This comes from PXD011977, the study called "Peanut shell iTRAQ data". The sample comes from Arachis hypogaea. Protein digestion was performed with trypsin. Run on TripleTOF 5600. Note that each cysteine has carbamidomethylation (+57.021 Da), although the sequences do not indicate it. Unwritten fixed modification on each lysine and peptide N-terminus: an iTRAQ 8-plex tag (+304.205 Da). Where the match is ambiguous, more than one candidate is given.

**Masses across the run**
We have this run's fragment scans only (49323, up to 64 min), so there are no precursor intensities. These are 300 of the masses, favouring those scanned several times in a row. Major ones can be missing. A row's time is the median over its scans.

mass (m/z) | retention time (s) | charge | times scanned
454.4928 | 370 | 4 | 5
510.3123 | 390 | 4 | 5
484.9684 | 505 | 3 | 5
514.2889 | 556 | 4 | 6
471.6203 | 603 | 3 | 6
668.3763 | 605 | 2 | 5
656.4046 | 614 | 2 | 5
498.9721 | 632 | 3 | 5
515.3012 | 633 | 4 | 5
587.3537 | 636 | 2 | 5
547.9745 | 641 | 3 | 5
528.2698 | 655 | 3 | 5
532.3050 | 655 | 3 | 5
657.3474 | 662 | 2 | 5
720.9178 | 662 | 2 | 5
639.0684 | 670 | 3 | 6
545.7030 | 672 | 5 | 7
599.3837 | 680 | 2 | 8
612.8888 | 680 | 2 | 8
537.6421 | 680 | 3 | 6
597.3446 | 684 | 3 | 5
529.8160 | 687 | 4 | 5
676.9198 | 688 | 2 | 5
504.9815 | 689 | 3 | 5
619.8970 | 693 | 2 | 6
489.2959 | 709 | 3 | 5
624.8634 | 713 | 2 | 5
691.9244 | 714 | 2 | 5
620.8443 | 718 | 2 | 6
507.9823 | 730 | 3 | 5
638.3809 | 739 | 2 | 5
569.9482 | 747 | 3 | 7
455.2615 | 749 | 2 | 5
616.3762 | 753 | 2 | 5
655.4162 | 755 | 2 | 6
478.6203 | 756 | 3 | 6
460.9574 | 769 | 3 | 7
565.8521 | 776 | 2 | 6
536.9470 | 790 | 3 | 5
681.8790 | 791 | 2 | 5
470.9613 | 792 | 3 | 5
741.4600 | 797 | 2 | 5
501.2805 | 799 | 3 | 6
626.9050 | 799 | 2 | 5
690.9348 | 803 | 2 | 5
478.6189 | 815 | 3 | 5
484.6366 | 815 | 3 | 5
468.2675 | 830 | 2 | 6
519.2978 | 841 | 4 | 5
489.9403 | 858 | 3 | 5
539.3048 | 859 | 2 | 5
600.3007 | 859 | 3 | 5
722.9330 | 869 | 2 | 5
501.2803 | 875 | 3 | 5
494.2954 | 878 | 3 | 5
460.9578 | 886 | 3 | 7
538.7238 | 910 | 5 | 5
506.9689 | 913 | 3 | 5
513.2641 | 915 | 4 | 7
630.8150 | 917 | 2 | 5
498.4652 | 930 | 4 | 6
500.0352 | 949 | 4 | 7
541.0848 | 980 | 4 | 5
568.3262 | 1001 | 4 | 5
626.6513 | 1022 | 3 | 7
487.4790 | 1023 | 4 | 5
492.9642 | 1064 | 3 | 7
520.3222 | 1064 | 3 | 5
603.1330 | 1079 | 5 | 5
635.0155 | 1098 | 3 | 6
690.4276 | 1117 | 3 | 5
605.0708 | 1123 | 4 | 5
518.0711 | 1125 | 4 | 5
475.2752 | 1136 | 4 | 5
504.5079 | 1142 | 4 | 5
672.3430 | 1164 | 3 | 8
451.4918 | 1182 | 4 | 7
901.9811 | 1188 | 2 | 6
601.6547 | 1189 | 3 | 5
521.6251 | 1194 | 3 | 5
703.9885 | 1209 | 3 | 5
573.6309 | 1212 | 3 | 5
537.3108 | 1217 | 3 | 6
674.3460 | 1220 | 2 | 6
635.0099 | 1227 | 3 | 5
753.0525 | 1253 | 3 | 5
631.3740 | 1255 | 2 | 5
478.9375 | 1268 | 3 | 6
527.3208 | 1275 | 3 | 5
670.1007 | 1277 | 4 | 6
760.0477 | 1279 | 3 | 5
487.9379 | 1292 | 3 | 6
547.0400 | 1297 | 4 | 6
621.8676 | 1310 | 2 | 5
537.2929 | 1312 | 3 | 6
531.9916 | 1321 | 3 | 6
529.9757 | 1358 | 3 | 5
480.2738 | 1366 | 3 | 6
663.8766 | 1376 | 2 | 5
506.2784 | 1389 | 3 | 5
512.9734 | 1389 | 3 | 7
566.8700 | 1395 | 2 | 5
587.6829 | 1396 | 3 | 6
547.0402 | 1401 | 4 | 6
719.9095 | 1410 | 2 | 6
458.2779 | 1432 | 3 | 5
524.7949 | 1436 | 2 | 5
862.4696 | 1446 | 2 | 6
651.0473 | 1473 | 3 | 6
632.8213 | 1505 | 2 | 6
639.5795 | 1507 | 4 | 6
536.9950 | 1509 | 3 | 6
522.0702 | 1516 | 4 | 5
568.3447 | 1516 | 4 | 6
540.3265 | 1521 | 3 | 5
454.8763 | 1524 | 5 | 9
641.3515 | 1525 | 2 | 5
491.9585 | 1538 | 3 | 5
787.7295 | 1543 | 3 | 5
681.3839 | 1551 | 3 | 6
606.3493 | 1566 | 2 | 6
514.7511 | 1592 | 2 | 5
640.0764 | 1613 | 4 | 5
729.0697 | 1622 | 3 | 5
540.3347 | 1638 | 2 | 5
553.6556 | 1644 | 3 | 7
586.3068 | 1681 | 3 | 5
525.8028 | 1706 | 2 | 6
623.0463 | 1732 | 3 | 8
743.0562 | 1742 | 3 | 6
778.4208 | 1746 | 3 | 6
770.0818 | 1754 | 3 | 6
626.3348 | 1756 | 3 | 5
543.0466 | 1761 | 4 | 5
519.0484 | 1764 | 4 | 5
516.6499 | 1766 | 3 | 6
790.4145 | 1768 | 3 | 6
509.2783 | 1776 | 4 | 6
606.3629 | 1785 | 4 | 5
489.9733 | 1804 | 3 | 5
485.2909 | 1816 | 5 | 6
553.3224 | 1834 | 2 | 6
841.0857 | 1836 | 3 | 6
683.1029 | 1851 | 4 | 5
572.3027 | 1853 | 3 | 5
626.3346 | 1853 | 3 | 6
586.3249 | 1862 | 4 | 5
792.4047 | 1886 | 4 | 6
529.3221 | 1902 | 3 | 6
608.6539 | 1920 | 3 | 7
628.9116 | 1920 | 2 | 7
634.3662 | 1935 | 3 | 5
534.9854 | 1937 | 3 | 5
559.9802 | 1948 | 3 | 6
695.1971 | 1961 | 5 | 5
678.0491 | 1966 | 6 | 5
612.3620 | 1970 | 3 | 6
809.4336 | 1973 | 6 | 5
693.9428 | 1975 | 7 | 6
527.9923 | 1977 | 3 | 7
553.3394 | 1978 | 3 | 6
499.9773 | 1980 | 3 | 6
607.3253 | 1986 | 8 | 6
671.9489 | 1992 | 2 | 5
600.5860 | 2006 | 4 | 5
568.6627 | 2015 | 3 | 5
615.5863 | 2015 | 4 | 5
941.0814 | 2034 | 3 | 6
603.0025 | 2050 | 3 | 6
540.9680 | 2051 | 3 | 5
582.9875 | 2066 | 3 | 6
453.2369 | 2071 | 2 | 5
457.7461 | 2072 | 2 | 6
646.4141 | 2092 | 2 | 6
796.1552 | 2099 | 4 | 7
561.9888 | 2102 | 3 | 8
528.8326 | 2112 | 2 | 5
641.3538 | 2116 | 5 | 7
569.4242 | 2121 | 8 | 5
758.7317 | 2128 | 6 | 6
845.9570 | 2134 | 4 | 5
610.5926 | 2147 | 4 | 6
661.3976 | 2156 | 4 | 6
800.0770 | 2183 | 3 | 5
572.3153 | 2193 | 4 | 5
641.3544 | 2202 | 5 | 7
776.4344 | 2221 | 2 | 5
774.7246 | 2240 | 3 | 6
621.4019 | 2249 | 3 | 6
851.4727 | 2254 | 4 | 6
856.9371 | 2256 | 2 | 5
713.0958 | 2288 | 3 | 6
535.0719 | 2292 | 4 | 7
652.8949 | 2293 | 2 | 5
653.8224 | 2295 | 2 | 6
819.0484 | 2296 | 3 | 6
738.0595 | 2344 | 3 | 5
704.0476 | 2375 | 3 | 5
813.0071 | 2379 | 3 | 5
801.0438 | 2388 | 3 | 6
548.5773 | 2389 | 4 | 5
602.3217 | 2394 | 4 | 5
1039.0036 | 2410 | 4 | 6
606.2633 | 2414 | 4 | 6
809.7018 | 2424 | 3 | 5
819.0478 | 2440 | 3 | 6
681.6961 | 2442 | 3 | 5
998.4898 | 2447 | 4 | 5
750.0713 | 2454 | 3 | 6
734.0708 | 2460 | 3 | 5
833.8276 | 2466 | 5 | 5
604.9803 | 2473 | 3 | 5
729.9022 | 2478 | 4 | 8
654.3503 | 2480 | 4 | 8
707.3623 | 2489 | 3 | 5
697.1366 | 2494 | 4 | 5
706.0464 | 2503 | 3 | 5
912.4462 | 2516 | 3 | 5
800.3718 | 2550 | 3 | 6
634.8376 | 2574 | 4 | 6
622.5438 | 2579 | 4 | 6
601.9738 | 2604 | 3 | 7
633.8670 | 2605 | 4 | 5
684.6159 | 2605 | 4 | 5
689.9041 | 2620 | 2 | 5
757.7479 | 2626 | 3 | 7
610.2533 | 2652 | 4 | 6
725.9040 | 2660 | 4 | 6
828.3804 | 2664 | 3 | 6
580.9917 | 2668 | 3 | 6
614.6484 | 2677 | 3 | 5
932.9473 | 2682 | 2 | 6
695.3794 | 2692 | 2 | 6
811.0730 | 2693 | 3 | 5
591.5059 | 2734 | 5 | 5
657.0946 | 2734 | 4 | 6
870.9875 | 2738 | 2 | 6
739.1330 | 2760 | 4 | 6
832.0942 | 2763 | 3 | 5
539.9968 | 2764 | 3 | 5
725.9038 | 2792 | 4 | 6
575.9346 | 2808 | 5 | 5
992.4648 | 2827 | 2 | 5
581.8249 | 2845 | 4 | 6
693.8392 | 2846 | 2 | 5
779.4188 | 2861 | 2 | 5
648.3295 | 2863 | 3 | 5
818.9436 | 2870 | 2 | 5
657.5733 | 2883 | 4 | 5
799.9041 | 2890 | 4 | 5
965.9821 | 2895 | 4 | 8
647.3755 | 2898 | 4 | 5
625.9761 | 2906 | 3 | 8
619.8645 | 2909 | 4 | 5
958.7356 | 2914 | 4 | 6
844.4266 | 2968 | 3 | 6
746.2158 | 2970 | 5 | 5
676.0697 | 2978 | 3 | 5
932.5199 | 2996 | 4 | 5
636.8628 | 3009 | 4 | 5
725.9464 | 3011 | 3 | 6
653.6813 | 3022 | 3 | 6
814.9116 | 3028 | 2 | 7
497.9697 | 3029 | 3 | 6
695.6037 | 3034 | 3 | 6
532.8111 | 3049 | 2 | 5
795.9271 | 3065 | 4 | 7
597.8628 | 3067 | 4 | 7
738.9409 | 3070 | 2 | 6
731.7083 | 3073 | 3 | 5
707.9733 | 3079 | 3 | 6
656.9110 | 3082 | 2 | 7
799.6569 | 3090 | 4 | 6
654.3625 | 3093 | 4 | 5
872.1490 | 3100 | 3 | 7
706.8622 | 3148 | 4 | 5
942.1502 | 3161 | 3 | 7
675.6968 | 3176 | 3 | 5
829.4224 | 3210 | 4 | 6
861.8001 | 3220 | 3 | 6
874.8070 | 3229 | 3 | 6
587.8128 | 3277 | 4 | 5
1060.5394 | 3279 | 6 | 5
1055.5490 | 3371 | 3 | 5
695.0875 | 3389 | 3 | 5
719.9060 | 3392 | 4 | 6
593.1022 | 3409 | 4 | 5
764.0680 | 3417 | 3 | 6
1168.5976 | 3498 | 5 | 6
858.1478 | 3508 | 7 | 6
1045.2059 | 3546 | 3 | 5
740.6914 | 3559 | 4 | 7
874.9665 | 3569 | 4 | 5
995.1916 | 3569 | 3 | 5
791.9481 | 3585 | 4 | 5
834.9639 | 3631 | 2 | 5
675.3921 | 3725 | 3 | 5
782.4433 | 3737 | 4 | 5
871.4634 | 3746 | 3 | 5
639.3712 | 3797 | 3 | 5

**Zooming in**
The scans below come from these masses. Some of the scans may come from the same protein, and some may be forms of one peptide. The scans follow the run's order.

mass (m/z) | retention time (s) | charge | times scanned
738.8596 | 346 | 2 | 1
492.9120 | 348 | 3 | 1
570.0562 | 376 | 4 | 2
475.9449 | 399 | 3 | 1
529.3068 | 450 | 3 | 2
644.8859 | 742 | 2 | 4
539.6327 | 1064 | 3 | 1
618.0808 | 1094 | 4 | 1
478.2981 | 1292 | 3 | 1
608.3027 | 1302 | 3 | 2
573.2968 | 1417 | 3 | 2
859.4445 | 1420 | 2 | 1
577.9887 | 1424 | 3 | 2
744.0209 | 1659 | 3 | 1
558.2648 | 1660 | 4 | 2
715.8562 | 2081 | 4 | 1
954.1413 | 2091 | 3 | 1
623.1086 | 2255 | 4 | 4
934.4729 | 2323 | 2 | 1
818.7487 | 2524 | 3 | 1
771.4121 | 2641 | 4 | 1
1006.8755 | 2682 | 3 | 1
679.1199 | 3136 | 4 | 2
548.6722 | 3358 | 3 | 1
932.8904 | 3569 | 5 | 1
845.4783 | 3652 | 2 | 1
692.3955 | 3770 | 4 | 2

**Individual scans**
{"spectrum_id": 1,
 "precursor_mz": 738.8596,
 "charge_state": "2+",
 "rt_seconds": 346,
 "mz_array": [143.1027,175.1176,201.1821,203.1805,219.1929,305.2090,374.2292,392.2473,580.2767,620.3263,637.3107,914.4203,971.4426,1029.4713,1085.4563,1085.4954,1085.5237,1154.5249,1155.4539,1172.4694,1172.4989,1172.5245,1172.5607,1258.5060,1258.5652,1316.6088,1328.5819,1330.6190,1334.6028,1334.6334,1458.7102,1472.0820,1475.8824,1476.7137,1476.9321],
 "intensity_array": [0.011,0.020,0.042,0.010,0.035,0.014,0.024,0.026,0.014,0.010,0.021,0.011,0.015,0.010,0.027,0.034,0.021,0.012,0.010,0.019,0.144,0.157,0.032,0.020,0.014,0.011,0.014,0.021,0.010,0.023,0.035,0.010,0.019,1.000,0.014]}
Peptide: SGGGGGYGGGGFSR (0.90)
Marked peaks: y1 +R 175.12 | y6 580.28 | y7 +G 637.31 | y10 +GGY 914.42 | y11 +G 971.44 | y13 +GG 1085.50 | b1 +S 392.25 | b5 620.33

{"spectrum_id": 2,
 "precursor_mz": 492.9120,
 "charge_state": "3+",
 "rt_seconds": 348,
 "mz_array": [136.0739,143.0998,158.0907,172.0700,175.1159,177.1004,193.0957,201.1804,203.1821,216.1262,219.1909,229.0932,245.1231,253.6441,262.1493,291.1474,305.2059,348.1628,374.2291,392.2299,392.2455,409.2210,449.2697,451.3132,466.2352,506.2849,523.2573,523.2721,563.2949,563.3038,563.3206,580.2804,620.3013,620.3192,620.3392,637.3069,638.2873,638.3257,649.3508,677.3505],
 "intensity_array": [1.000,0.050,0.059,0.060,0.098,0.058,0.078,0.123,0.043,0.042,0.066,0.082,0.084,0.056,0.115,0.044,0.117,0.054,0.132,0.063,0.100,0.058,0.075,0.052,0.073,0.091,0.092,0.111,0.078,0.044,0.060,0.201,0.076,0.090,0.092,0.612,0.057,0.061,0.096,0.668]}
Same neutral mass as scan 1, at another charge and at about the same time. Recurring here: scan 1's b1, b5, y1, y6 and y7.
Peptide: SGGGGGYGGGGFSR (0.99)
Marked peaks: y1 +R 175.12 | y2 +S 262.15 | y3 +F 409.22 | y4 +G 466.24 | y5 +G 523.26 | y6 +G 580.28 | y7 +G 637.31 | b1 +S 392.25 | b2 +G 449.27 | b3 +G 506.28 | b4 +G 563.30 | b5 +G 620.34 | b6 +G 677.35 | y1-17 158.09 | y2-17 245.12 | a6 649.35 | internal GGG 172.07 | internal GGGG 229.09 | immonium Y 136.07

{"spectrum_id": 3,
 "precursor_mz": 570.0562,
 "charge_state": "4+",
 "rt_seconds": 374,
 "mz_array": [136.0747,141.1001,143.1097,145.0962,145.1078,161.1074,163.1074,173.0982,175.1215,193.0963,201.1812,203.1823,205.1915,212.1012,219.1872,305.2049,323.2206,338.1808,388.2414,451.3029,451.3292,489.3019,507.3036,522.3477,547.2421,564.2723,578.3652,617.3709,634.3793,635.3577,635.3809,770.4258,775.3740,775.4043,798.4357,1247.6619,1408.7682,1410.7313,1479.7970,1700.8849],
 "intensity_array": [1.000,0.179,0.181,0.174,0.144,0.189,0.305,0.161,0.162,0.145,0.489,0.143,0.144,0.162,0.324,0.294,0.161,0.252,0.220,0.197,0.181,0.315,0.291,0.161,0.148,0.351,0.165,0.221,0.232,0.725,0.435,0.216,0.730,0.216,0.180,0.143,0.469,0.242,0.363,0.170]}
Peptide: TTAGYAGGSKPNPEYR (0.99)
Marked peaks: y1 +R 175.12 | y2 +Y 338.18 | y4 +PE 564.27 | y6 +PN 775.37 | y10 1408.77 | y11 +A 1479.80 | b2 +TT 507.30 | b4 +AG 635.36 | b5 +Y 798.44 | y4-17 547.24 | b2-18 489.30 | internal PN 212.10 | internal GGSK 634.38 | immonium Y 136.07

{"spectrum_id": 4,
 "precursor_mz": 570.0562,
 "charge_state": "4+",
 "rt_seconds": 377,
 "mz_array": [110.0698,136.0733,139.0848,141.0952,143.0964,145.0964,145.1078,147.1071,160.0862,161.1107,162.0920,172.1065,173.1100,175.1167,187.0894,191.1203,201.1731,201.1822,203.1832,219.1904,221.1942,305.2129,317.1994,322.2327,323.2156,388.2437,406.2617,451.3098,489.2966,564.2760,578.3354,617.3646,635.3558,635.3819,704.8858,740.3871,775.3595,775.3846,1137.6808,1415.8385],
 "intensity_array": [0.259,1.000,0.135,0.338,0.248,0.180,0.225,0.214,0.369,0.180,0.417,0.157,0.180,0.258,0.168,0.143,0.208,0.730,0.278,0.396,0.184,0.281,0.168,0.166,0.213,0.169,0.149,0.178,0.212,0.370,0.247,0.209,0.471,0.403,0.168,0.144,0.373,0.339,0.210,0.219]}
The same precursor as scan 3 and at about the same time. The peaks in common include that scan's b4, y1, y4 and y6.
Peptide: TTAGYAGGSKPNPEYR (0.99)
Marked peaks: y1 +R 175.12 | y4 +PEY 564.28 | y6 +PN 775.38 | y10^2 704.89 | y11^2 +A 740.39 | b1 +T 406.26 | b3 +TA 578.34 | b4 +G 635.36 | b2-18 489.30 | b4-18 617.36 | immonium Y 136.07 | intact tag 305.21

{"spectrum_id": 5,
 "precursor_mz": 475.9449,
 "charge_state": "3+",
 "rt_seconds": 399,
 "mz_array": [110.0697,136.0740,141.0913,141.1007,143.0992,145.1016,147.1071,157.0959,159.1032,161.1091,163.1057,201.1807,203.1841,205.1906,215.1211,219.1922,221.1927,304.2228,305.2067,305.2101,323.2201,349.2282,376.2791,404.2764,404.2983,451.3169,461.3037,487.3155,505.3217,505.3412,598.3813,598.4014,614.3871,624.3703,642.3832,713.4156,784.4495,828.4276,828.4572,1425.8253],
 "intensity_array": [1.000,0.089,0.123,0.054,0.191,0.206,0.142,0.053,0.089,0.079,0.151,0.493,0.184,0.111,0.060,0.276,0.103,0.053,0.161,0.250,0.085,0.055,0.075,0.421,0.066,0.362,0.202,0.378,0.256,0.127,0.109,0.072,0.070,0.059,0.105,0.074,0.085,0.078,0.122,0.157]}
Peptide: VTHADFK (0.99)
Marked peaks: y1 +K 451.32 | y2 +F 598.38 | y4 +AD 784.45 | b1 +V 404.28 | b2 +T 505.32 | b3 +H 642.38 | b4 +A 713.42 | b5 +D 828.46 | b2-18 487.32 | b3-18 624.37 | a1 376.28 | a3 614.39 | p 1425.83 | immonium H 110.07 | intact tag 305.21

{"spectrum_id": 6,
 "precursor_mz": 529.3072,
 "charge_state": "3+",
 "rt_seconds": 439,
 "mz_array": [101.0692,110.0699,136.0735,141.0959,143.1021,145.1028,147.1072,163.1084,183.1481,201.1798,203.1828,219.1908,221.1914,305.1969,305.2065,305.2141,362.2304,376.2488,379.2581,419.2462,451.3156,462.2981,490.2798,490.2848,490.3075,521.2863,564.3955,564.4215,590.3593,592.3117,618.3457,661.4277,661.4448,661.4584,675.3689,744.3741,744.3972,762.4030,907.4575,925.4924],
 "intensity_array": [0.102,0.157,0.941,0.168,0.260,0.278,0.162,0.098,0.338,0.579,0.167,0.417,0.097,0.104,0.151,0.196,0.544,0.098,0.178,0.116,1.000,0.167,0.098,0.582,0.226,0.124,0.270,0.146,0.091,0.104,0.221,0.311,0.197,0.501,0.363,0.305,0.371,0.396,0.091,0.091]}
Peptide: GQQGSYPIK (0.99)
Marked peaks: y1 +K 451.32 | y2 +I 564.40 | y3 +P 661.46 | b1 +G 362.23 | b2 +Q 490.28 | b3 +Q 618.35 | b4 +G 675.37 | b5 +S 762.40 | b5-18 744.40 | b6-18 907.46 | a2 462.30 | a3 590.36 | immonium Q 101.07 | immonium Y 136.07

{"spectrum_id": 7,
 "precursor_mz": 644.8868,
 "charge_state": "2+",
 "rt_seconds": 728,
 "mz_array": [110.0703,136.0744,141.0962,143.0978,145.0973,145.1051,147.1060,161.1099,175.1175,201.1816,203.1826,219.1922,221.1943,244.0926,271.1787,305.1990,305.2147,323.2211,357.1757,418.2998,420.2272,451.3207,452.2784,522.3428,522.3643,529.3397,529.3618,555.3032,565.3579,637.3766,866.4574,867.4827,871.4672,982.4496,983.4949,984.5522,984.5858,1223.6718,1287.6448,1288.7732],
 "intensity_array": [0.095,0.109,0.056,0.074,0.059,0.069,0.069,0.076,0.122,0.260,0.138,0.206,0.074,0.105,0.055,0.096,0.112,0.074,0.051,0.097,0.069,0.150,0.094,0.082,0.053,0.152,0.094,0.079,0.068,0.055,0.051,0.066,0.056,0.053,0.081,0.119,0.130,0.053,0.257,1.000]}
Peptide: not identified

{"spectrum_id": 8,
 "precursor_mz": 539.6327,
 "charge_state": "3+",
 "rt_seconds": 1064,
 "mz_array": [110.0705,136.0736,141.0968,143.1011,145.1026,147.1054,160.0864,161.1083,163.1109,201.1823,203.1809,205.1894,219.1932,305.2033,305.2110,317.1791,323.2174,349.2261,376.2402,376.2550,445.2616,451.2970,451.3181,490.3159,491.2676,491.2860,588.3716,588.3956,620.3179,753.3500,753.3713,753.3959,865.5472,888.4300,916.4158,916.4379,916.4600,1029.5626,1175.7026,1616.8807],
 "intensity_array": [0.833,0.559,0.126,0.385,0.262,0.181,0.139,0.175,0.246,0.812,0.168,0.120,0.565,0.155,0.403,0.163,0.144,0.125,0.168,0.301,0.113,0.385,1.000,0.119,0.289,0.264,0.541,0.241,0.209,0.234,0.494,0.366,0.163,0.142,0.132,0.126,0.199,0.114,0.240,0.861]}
Peptide: ADFDYLHK (0.99)
Marked peaks: y1 +K 451.32 | y2 +H 588.37 | b1 +A 376.26 | b2 +D 491.27 | b4 +FD 753.37 | b5 +Y 916.44 | p 1616.88 | immonium H 110.07 | immonium Y 136.07 | intact tag 305.21

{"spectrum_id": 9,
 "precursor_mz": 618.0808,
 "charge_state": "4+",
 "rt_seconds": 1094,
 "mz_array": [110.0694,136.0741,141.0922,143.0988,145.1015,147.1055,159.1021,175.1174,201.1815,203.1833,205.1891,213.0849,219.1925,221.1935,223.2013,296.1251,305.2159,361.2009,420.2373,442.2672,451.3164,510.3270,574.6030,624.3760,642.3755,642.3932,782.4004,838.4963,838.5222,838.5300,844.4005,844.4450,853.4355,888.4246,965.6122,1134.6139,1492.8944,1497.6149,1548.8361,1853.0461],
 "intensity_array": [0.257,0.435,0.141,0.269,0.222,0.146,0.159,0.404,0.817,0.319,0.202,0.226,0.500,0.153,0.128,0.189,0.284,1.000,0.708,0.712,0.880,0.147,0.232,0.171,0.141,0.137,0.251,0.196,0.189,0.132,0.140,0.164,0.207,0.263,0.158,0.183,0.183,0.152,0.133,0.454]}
Peptide: HLSLTYDTPDTQNDIK (0.90)
Marked peaks: y1 +K 451.32 | b1 +H 442.27 | b3 +LS 642.39 | b7 1134.61 | b3-18 624.38 | b5-18 838.50 | immonium H 110.07 | immonium Y 136.07

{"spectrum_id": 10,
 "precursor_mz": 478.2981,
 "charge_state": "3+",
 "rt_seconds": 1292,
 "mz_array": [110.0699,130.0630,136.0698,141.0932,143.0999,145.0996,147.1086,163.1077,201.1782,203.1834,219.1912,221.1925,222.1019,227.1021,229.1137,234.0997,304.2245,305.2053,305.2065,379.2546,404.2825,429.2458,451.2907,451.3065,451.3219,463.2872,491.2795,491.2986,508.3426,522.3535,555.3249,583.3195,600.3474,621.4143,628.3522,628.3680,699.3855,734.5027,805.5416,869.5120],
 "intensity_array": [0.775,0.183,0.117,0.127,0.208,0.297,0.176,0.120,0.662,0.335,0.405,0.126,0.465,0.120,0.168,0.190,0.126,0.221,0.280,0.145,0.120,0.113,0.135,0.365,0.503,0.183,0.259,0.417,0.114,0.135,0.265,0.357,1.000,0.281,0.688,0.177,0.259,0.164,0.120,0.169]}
Peptide: WHALGIK (0.99)
Marked peaks: y1 +K 451.32 | y3 +GI 621.41 | y4 +L 734.50 | y5 +A 805.54 | b1 +W 491.30 | b2 +H 628.35 | b3 +A 699.39 | y6-17^2 463.29 | a2 600.35 | immonium H 110.07

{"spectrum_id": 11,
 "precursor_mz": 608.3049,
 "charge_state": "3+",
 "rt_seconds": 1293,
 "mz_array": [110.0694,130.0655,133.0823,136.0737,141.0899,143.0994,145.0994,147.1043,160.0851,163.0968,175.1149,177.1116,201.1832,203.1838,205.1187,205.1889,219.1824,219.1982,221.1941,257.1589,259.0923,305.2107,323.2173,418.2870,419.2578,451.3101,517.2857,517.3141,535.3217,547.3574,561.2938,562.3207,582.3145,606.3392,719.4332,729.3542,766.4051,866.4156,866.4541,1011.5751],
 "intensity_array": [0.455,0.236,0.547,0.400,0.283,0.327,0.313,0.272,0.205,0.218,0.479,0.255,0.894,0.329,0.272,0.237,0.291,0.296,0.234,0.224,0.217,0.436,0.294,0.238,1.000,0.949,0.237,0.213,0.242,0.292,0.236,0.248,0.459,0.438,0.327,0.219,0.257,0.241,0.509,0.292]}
Peptide: GGYM(ox)EVTGFSAEVR (0.90)
Marked peaks: y5 561.29 | b2 +GG 419.26 | b3 +Y 582.31 | b4 +M(ox) 729.35 | y2-17 257.16 | immonium Y 136.07 | intact tag 305.21

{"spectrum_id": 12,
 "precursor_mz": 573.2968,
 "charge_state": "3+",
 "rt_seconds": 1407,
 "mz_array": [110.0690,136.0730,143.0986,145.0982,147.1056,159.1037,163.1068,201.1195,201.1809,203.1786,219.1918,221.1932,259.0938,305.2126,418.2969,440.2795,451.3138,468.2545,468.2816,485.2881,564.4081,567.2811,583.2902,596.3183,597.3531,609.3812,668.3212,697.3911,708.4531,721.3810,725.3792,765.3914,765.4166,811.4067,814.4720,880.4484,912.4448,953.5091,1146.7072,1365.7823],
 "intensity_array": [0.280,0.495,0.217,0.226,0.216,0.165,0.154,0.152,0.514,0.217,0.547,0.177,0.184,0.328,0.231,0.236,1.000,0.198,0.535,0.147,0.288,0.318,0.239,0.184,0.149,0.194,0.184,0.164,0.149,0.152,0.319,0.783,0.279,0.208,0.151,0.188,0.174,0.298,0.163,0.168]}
Peptide: YQELDPTFSGTR (0.90)
Marked peaks: y5 567.28 | y7 +PT 765.39 | b1 +Y 468.28 | b3 +QE 725.38 | a1 440.28 | a3 697.39 | immonium Y 136.07 | intact tag 305.21

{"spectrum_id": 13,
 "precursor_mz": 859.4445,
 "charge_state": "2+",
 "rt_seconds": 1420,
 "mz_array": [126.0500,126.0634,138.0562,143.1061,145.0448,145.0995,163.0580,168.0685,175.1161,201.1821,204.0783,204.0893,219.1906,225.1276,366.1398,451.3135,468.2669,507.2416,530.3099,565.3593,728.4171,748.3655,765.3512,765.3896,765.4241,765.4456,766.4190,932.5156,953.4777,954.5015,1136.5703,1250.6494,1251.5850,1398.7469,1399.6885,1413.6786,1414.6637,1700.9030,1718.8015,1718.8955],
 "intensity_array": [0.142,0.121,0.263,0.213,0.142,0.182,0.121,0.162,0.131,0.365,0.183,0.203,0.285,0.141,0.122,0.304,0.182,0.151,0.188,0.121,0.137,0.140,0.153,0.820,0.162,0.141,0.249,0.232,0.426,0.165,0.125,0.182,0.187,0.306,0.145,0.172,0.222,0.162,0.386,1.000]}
Peptide: YQELDPTFSGTR (0.90)
Marked peaks: y1 +R 175.12 | y7 765.39 | b1 +Y 468.27 | b5 953.48 | y7-17 748.37

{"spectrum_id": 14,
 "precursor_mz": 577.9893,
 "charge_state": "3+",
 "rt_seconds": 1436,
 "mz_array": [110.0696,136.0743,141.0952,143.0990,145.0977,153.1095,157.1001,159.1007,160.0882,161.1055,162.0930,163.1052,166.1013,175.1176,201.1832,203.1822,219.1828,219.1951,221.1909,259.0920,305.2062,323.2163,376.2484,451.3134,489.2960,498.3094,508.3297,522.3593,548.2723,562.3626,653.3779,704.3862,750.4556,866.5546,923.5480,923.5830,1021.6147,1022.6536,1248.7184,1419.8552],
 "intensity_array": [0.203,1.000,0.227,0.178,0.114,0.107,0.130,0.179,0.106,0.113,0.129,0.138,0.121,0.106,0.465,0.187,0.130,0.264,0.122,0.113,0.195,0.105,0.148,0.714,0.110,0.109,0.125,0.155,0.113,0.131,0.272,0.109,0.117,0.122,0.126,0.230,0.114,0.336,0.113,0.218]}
Peptide: KEGVPEGLYM selected as M+1 (0.95)
Marked peaks: b2 +KE 866.55 | b3 +G 923.58 | b4 +V 1022.65 | b6 +PE 1248.72 | b7^2 +G 653.38 | immonium Y 136.07

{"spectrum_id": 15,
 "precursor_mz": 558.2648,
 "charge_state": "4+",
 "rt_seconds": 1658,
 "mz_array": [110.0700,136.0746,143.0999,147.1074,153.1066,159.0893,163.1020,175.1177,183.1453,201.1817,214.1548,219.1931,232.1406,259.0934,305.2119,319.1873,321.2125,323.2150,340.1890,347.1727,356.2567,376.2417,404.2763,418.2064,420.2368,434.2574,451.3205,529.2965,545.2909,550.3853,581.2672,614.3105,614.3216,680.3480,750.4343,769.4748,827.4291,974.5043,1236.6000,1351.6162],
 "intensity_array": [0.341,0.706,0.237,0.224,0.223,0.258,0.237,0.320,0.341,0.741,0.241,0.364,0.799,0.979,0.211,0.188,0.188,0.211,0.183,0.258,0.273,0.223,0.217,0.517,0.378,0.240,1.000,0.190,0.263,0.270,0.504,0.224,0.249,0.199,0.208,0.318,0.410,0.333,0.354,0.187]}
Peptide: DHGVNFFDNAEVYAN(deam)GR (0.99)
Marked peaks: y1 +R 175.12 | y2 +G 232.14 | y3 +N(deam) 347.17 | y4 +A 418.21 | y5 +Y 581.27 | y6 +V 680.35 | b1 +D 420.24 | b3 +HG 614.32 | b5 +VN 827.43 | b6 +F 974.50 | b8 +FD 1236.60 | a2 529.30 | immonium H 110.07 | immonium Y 136.07 | intact tag 305.21

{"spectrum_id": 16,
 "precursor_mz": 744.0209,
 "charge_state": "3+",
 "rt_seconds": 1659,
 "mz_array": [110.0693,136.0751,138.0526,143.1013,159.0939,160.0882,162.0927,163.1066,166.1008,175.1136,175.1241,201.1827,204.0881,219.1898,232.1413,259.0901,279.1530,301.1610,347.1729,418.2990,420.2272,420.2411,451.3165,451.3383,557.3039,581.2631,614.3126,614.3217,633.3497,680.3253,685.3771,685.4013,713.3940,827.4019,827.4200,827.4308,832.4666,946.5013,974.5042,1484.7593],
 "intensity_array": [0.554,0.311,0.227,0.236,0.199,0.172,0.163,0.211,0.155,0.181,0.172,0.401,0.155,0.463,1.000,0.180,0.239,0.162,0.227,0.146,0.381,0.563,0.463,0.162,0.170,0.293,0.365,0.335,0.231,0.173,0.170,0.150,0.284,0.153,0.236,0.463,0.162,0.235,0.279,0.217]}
The same neutral mass as scan 15, in a different charge state and at about the same time. Recurring here: that scan's b1, b3, b5, b6, y2, y3 and y5.
Peptide: DHGVNFFDNAEVYAN(deam)GR (0.98)
Marked peaks: y2 +GR 232.14 | y3 +N(deam) 347.17 | y5 +YA 581.26 | y6 +V 680.33 | b1 +D 420.24 | b2 +H 557.30 | b2^2 279.15 | b3 +G 614.32 | b4 +V 713.39 | b5 +N 827.43 | b6 +F 974.50 | immonium H 110.07 | immonium Y 136.08

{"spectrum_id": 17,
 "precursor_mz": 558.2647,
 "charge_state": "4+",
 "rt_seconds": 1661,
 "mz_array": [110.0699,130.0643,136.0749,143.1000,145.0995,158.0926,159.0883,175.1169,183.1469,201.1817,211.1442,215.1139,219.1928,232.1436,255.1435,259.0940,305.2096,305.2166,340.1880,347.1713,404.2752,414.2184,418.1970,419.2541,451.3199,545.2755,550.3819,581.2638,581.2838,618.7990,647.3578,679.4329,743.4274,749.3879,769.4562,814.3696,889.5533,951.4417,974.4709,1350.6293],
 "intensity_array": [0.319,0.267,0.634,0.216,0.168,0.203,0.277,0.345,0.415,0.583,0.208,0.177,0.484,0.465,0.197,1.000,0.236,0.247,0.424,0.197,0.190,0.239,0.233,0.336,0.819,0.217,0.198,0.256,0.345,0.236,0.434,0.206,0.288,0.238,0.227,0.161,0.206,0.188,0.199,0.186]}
Same precursor as scan 15 and at about the same time. Recurring here: scan 15's y1, y2, y3, y4 and y5.
Peptide: DHGVNFFDNAEVYAN(deam)GR (0.99)
Marked peaks: y1 +R 175.12 | y2 +G 232.14 | y3 +N(deam) 347.17 | y4 +A 418.20 | y5 +Y 581.26 | b5^2 414.22 | b8^2 +FFD 618.80 | b9 +N 1350.63 | y1-17 158.09 | y2-17 215.11 | immonium H 110.07 | immonium Y 136.07 | intact tag 305.21

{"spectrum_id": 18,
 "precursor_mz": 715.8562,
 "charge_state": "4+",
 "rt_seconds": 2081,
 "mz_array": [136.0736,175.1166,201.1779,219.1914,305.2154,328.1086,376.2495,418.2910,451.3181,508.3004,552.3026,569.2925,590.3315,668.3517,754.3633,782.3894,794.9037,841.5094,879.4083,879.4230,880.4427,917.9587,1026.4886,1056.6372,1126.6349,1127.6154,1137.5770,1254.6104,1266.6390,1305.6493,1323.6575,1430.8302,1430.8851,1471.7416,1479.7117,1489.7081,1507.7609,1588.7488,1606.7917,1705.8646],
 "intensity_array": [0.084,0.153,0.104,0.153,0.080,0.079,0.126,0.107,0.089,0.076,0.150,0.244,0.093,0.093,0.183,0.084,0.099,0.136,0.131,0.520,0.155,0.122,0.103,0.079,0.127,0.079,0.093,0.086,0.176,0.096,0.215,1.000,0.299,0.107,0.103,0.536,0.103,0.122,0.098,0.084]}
Peptide: TRPSFEDEGPSVVEFPDDYTIR (0.90)
Marked peaks: y1 +R 175.12 | y7 879.42 | y8 +F 1026.49 | y10 +VE 1254.61 | b7 1137.58 | b7^2 569.29 | b8 +E 1266.64 | b9 +G 1323.66 | b11 +PS 1507.76 | b11^2 754.36 | b12 +V 1606.79 | b13 +V 1705.86 | b14^2 +E 917.96 | b9-18 1305.65 | b11-18 1489.71 | b12-18^2 794.90 | immonium Y 136.07

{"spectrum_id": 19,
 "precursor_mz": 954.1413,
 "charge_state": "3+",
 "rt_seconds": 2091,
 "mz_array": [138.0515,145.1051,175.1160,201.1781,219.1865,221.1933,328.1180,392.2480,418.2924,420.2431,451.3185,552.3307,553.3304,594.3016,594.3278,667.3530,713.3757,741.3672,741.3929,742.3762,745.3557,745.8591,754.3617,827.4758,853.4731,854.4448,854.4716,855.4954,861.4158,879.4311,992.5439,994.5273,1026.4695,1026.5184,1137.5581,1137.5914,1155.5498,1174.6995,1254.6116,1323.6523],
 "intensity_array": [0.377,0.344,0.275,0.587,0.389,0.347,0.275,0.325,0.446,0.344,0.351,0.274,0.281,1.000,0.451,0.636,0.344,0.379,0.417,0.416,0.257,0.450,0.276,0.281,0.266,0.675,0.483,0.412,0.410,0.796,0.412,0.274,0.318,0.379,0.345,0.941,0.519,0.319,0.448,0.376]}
Same neutral mass as scan 18, in a different charge state and at about the same time. The peaks in common include scan 18's b7, b9, b11^2, y1, y7, y8 and y10.
Peptide: TRPSFEDEGPSVVEFPDDYTIR (0.90)
Marked peaks: y1 +R 175.12 | y5 667.35 | y7 +PD 879.43 | y8 +F 1026.47 | y9 +E 1155.55 | y10 +V 1254.61 | b7 1137.59 | b9 +EG 1323.65 | b11^2 +PS 754.36 | y7-18 861.42 | b11-18^2 745.36 | b11-17^2 745.86 | internal PDD 328.12

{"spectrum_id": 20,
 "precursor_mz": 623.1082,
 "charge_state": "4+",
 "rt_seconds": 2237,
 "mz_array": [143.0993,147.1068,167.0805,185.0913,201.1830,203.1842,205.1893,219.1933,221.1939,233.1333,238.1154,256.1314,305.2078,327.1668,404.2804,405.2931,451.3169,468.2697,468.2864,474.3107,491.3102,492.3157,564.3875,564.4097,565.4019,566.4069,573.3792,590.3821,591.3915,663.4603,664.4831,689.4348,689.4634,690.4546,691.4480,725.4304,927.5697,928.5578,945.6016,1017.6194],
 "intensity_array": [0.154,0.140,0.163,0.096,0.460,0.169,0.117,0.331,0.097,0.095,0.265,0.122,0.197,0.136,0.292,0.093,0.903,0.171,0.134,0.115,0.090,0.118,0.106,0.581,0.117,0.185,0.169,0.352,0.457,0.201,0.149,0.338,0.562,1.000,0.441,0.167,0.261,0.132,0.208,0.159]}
Peptide: YLSGFFDTTVGNKK (0.60)
Marked peaks: y1 +K 451.32 | b1 +Y 468.27

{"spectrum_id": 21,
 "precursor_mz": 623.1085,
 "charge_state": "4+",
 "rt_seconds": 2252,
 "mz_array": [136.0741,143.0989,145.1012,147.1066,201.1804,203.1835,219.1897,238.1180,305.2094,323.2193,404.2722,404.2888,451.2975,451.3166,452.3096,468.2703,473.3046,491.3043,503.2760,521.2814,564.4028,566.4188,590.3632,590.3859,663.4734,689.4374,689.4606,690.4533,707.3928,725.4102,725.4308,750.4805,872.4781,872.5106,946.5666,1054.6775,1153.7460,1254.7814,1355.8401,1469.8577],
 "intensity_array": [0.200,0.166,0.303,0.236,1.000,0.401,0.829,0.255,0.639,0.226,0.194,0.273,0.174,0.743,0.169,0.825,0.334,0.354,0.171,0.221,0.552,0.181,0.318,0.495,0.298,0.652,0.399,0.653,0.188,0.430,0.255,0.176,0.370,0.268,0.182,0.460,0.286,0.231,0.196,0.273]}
Peptide: YLSGFFDTTVGNKK (0.99)
Marked peaks: y1 +K 451.32 | y4 +GNK 1054.68 | y5 +V 1153.75 | y7 +TT 1355.84 | b1 +Y 468.27 | b4 +LSG 725.41 | b5 +F 872.48 | b4-18 707.39 | immonium Y 136.07 | intact tag 305.21

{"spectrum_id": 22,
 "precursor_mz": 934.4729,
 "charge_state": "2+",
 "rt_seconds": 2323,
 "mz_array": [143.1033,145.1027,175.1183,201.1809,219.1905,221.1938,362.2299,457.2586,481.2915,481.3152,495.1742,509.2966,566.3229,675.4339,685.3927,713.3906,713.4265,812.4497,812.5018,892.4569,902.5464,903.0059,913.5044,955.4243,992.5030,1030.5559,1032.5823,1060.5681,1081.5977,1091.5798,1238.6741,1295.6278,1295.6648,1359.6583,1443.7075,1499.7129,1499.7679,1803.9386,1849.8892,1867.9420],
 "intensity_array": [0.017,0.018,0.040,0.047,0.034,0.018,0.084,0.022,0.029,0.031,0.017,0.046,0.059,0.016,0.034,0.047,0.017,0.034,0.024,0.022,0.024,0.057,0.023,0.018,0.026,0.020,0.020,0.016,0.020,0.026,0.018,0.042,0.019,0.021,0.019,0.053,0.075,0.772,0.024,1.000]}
Peptide: GFGFVTFASEQAM(ox)R (0.90)
Marked peaks: y1 +R 175.12 | y8 955.42 | b1 +G 362.23 | b2 +F 509.30 | b3 +G 566.32 | b4 +F 713.39 | b5 +V 812.45 | b6 +T 913.50 | b7 +F 1060.57 | y12-64 1295.63 | a2 481.32 | a4 685.39 | a7 1032.58

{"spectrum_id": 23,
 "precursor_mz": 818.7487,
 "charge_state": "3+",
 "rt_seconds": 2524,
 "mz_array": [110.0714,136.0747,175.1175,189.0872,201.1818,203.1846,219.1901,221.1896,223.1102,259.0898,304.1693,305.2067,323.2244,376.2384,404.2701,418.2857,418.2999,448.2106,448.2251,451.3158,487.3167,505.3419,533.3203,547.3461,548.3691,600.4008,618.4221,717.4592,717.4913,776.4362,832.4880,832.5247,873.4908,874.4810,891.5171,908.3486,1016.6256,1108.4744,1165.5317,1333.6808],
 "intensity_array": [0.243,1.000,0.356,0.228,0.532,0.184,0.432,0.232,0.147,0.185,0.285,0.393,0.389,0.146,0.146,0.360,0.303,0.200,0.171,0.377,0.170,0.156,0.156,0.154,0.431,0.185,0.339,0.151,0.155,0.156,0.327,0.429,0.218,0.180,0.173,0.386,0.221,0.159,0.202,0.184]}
Peptide: LSLVDLAGSEGSITEDDSGER (0.90)
Marked peaks: y1 +R 175.12 | y4 +SGE 448.21 | y8 908.35 | y10 +SI 1108.47 | b1 +L 418.30 | b3 +SL 618.42 | b4 +V 717.49 | b5 +D 832.52 | b7 +LA 1016.63 | b2-18 487.32 | b3-18 600.40

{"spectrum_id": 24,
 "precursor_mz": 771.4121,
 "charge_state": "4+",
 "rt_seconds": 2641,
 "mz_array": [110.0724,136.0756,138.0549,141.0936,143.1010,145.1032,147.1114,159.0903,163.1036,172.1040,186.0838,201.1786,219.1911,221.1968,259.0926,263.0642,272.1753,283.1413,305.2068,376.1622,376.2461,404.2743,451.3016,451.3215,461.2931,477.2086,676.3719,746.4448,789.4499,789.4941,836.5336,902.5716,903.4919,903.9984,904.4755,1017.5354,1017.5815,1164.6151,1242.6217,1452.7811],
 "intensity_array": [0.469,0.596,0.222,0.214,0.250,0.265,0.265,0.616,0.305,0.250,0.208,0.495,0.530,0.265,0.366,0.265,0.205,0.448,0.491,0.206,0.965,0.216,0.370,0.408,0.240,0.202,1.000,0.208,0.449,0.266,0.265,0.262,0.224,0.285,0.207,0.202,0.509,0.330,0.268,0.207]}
Peptide: AWNIIDM(ox)IPGQATGAYSHSQGIK (0.90)
Marked peaks: y1 +K 451.32 | y5 836.53 | y11 1452.78 | y15^2 903.49 | b1 +A 376.25 | b3 +WN 676.37 | b4 +I 789.45 | b6 +ID 1017.58 | b7 +M(ox) 1164.62 | internal PGQ 283.14 | immonium H 110.07 | immonium Y 136.08 | immonium W 159.09 | y15^2 M+1 904.00

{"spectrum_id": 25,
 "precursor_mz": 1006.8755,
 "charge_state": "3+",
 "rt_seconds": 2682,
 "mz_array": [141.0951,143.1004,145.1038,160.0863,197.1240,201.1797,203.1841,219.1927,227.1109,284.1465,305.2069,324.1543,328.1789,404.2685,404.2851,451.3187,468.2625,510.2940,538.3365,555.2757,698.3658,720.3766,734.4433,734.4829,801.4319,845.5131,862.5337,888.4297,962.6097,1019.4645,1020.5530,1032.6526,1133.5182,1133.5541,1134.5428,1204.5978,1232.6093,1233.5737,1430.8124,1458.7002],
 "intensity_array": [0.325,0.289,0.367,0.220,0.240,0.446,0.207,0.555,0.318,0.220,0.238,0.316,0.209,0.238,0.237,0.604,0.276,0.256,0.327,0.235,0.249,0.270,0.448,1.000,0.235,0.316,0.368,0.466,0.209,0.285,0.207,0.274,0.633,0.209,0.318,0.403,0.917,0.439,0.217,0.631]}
Peptide: YTMTSMNVPEPVMSLAVQPVSK selected as M+1 (0.90)
Marked peaks: y1 +K 451.32 | y4 +PVS 734.48 | y5 +Q 862.53 | y7 +AV 1032.65 | b5 888.43 | b6 +M 1019.46 | b7 +N 1133.52 | b8 +V 1232.61 | b10 +PE 1458.70 | y5-17 845.51 | a8 1204.60 | internal PEP 324.15

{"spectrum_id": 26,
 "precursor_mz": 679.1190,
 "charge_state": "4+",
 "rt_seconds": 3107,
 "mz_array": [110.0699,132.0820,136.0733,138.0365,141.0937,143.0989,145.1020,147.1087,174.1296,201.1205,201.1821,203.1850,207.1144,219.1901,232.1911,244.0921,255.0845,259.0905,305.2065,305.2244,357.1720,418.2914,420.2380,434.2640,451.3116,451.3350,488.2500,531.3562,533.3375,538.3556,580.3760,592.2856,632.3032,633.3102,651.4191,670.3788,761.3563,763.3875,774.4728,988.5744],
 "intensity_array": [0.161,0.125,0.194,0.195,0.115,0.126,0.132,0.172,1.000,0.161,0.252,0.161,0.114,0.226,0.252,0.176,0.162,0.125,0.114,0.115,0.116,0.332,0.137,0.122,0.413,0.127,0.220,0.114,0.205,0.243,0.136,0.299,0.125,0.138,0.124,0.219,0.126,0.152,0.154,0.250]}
Peptide: IIQDVDLASIEDGSMELEK (0.60)
Marked peaks: y1 +K 451.31 | b1 +I 418.29 | b4 +IQD 774.47 | b6 +VD 988.57

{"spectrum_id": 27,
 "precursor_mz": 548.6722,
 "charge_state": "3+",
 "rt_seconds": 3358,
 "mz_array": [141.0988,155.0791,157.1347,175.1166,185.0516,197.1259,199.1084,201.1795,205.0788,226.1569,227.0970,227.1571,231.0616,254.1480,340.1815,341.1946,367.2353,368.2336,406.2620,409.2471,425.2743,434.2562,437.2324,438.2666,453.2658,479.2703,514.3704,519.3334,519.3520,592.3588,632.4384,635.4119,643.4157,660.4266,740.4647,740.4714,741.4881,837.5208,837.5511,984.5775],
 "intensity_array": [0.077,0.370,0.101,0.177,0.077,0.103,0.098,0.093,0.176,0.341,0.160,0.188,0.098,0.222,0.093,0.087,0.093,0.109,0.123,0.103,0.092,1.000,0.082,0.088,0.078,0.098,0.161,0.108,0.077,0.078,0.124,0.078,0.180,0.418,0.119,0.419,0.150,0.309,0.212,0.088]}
Peptide: ELIFPPELLLR (0.99)
Marked peaks: y1 +R 175.12 | y4 +LLL 514.37 | y5 +E 643.42 | y6 +P 740.46 | y7 +P 837.52 | y8 +F 984.58 | b1 +E 434.26 | b3 +LI 660.43 | a1 406.26 | a2 519.35 | a3 632.44

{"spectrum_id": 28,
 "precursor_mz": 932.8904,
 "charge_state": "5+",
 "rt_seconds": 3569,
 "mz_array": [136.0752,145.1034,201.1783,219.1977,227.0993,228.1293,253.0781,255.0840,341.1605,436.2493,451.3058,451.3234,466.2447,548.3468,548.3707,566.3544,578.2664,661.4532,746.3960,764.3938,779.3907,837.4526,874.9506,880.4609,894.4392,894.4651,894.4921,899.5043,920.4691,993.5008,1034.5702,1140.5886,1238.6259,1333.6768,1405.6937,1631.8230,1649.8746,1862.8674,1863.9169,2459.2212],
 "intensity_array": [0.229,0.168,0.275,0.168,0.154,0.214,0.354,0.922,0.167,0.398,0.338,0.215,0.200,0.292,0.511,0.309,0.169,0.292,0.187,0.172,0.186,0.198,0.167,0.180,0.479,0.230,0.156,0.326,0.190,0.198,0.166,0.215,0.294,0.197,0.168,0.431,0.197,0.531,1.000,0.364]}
Peptide: GSPMSVGNLEELIDENHAIVSSSVGPEYYVGILSFVDK (0.60)
Marked peaks: y1 +K 451.32 | y2 +D 566.35 | y5 +SFV 899.50 | b5 764.39 | b7 +VG 920.47 | b11 1405.69 | immonium Y 136.08

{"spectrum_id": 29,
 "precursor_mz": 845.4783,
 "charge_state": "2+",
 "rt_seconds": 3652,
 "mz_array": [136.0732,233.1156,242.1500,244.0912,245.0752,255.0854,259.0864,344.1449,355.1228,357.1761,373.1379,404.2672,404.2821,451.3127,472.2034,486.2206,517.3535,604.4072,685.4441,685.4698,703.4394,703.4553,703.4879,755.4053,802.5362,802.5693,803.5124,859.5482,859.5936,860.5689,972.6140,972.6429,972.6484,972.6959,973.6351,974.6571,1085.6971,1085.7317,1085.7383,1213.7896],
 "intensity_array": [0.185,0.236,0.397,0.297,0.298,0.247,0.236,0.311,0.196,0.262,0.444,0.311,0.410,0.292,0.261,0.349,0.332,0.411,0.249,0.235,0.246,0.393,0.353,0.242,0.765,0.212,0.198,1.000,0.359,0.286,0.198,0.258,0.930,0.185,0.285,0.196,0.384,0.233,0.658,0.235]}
Peptide: VLSVVGLLQDEVD (0.99)
Marked peaks: y2 +VD 233.12 | b1 +V 404.28 | b3 +LS 604.41 | b4 +V 703.46 | b5 +V 802.54 | b6 +G 859.55 | b7 +L 972.64 | b8 +L 1085.73 | b9 +Q 1213.79 | y3-18 344.14 | b4-18 685.44 | internal LQD 357.18 | internal QDE 373.14 | internal QDEV 472.20 | internal LQDE 486.22

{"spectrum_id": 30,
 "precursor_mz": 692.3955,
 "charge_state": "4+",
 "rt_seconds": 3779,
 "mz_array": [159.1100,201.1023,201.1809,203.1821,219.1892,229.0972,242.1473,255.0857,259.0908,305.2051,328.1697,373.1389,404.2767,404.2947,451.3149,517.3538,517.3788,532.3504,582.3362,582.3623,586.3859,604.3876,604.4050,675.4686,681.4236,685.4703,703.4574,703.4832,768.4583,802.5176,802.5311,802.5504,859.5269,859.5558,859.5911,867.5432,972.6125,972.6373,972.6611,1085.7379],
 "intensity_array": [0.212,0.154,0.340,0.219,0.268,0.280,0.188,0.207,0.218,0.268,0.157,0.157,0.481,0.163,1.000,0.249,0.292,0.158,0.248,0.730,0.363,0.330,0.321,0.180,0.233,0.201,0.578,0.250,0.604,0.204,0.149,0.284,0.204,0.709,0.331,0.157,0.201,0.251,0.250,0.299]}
Relative to scan 29, this peptide measures about 1076.61 Da heavier. Shared peaks include scan 29's b1, b3, b4, b5, b6, b7 and b8.
Peptide: VLSVVGLLQDEVDPMVSVMK (0.99)
Marked peaks: y1 +K 451.31 | y2 +M 582.36 | y3 +V 681.42 | y4 +S 768.46 | y5 +V 867.54 | b1 +V 404.28 | b3 +LS 604.41 | b4 +V 703.46 | b5 +V 802.53 | b6 +G 859.56 | b7 +L 972.64 | b8 +L 1085.74 | b3-18 586.39 | a4 675.47 | internal LQ 242.15 | internal PMV 328.17

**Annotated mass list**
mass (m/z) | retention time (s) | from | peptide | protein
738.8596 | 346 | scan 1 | SGGGGGYGGGGFSR | RRM domain-containing protein (A0A445A903)
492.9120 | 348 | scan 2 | SGGGGGYGGGGFSR | RRM domain-containing protein (A0A445A903)
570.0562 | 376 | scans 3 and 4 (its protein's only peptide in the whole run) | TTAGYAGGSKPNPEYR | Peptide methionine sulfoxide reductase A5 (A0A444ZT26) (rests on one peptide)
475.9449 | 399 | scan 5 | VTHADFK | AAA+ ATPase domain-containing protein (A0A445CPZ1)
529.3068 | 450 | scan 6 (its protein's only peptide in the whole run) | GQQGSYPIK | Translocon Sec61/SecY plug domain-containing protein (A0A445CI34) (rests on one peptide)
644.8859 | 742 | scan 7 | not assigned | -
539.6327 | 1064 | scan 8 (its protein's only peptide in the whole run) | ADFDYLHK | Uncharacterized protein (A0A445ABE1) (rests on one peptide)
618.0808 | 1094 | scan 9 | HLSLTYDTPDTQNDIK | Probable bifunctional methylthioribulose-1-phosphate dehydratase/enolase-phosphatase E1 (A0A445BZD9)
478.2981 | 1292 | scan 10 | WHALGIK | Probable bifunctional methylthioribulose-1-phosphate dehydratase/enolase-phosphatase E1 (A0A445BZD9)
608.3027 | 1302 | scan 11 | GGYM(ox)EVTGFSAEVR | alanine transaminase (A0A445EHH3)
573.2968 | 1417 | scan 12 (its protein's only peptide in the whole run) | YQELDPTFSGTR | Alpha-soluble NSF attachment protein (A0A445B8H1) (rests on one peptide)
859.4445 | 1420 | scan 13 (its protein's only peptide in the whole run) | YQELDPTFSGTR | Alpha-soluble NSF attachment protein (A0A445B8H1) (rests on one peptide)
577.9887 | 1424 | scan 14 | KEGVPEGLYM selected as M+1 | AAA+ ATPase domain-containing protein (A0A445CPZ1)
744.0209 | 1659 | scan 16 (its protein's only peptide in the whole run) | DHGVNFFDNAEVYAN(deam)GR | Probable voltage-gated potassium channel subunit beta (A0A445AHB6) (rests on one peptide)
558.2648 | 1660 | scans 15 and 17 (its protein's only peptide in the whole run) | DHGVNFFDNAEVYAN(deam)GR | Probable voltage-gated potassium channel subunit beta (A0A445AHB6) (rests on one peptide)
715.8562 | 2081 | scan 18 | TRPSFEDEGPSVVEFPDDYTIR | Kinesin motor domain-containing protein (A0A445DPX7)
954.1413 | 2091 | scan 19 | TRPSFEDEGPSVVEFPDDYTIR | Kinesin motor domain-containing protein (A0A445DPX7)
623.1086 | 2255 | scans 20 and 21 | YLSGFFDTTVGNKK | Probable bifunctional methylthioribulose-1-phosphate dehydratase/enolase-phosphatase E1 (A0A445BZD9)
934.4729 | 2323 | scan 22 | GFGFVTFASEQAM(ox)R | RRM domain-containing protein (A0A445A903)
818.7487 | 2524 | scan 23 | LSLVDLAGSEGSITEDDSGER | Kinesin motor domain-containing protein (A0A445DPX7)
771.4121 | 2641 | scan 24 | AWNIIDM(ox)IPGQATGAYSHSQGIK | alanine transaminase (A0A445EHH3)
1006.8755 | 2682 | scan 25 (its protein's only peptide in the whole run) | YTMTSMNVPEPVMSLAVQPVSK selected as M+1 | Uncharacterized protein (A0A445ABE1) (rests on one peptide)
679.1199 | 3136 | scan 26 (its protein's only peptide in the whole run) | IIQDVDLASIEDGSMELEK (uncertain) | phyB, if the peptide is right (rests on one peptide)
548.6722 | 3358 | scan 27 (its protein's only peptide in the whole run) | ELIFPPELLLR | Uncharacterized protein (A0A445BV90) (rests on one peptide)
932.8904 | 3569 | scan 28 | GSPMSVGNLEELIDENHAIVSSSVGPEYYVGILSFVDK (uncertain) | AAA+ ATPase domain-containing protein (A0A445CPZ1), if the peptide is right
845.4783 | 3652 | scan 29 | VLSVVGLLQDEVD | AAA+ ATPase domain-containing protein (A0A445CPZ1)
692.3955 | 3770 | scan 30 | VLSVVGLLQDEVDPMVSVMK | AAA+ ATPase domain-containing protein (A0A445CPZ1)

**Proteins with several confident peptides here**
- Scans 1, 2 and 22: 2 peptides of RRM domain-containing protein (Ahy_B03g068103, A0A445A903). These scans cover residues 50-63 and 99-112 of its 174 residues.
- Scans 5, 14, 29 and 30: 4 peptides of AAA+ ATPase domain-containing protein (Ahy_A06g027839, A0A445CPZ1). These scans cover residues 162-181, 420-426 and 437-446 of its 446 residues. Scan 28 may belong here too.
- Scans 8 and 25: 2 peptides of Uncharacterized protein (Ahy_B02g057202, A0A445ABE1). These scans cover residues 281-302 and 366-373 of its 822 residues.
- Scans 9, 10 and 21: 3 peptides of Probable bifunctional methylthioribulose-1-phosphate dehydratase/enolase-phosphatase E1 (Ahy_A08g040279, A0A445BZD9). These scans cover residues 312-327, 410-416 and 443-456 of its 522 residues. Scan 20 may belong here too.
- Scans 11 and 24: 2 peptides of alanine transaminase (Ahy_A02g009562, A0A445EHH3). These scans cover residues 168-190 and 380-393 of its 553 residues.
- Scans 18, 19 and 23: 2 peptides of Kinesin motor domain-containing protein (Ahy_A03g011180, A0A445DPX7). These scans cover residues 195-216 and 404-424 of its 1328 residues.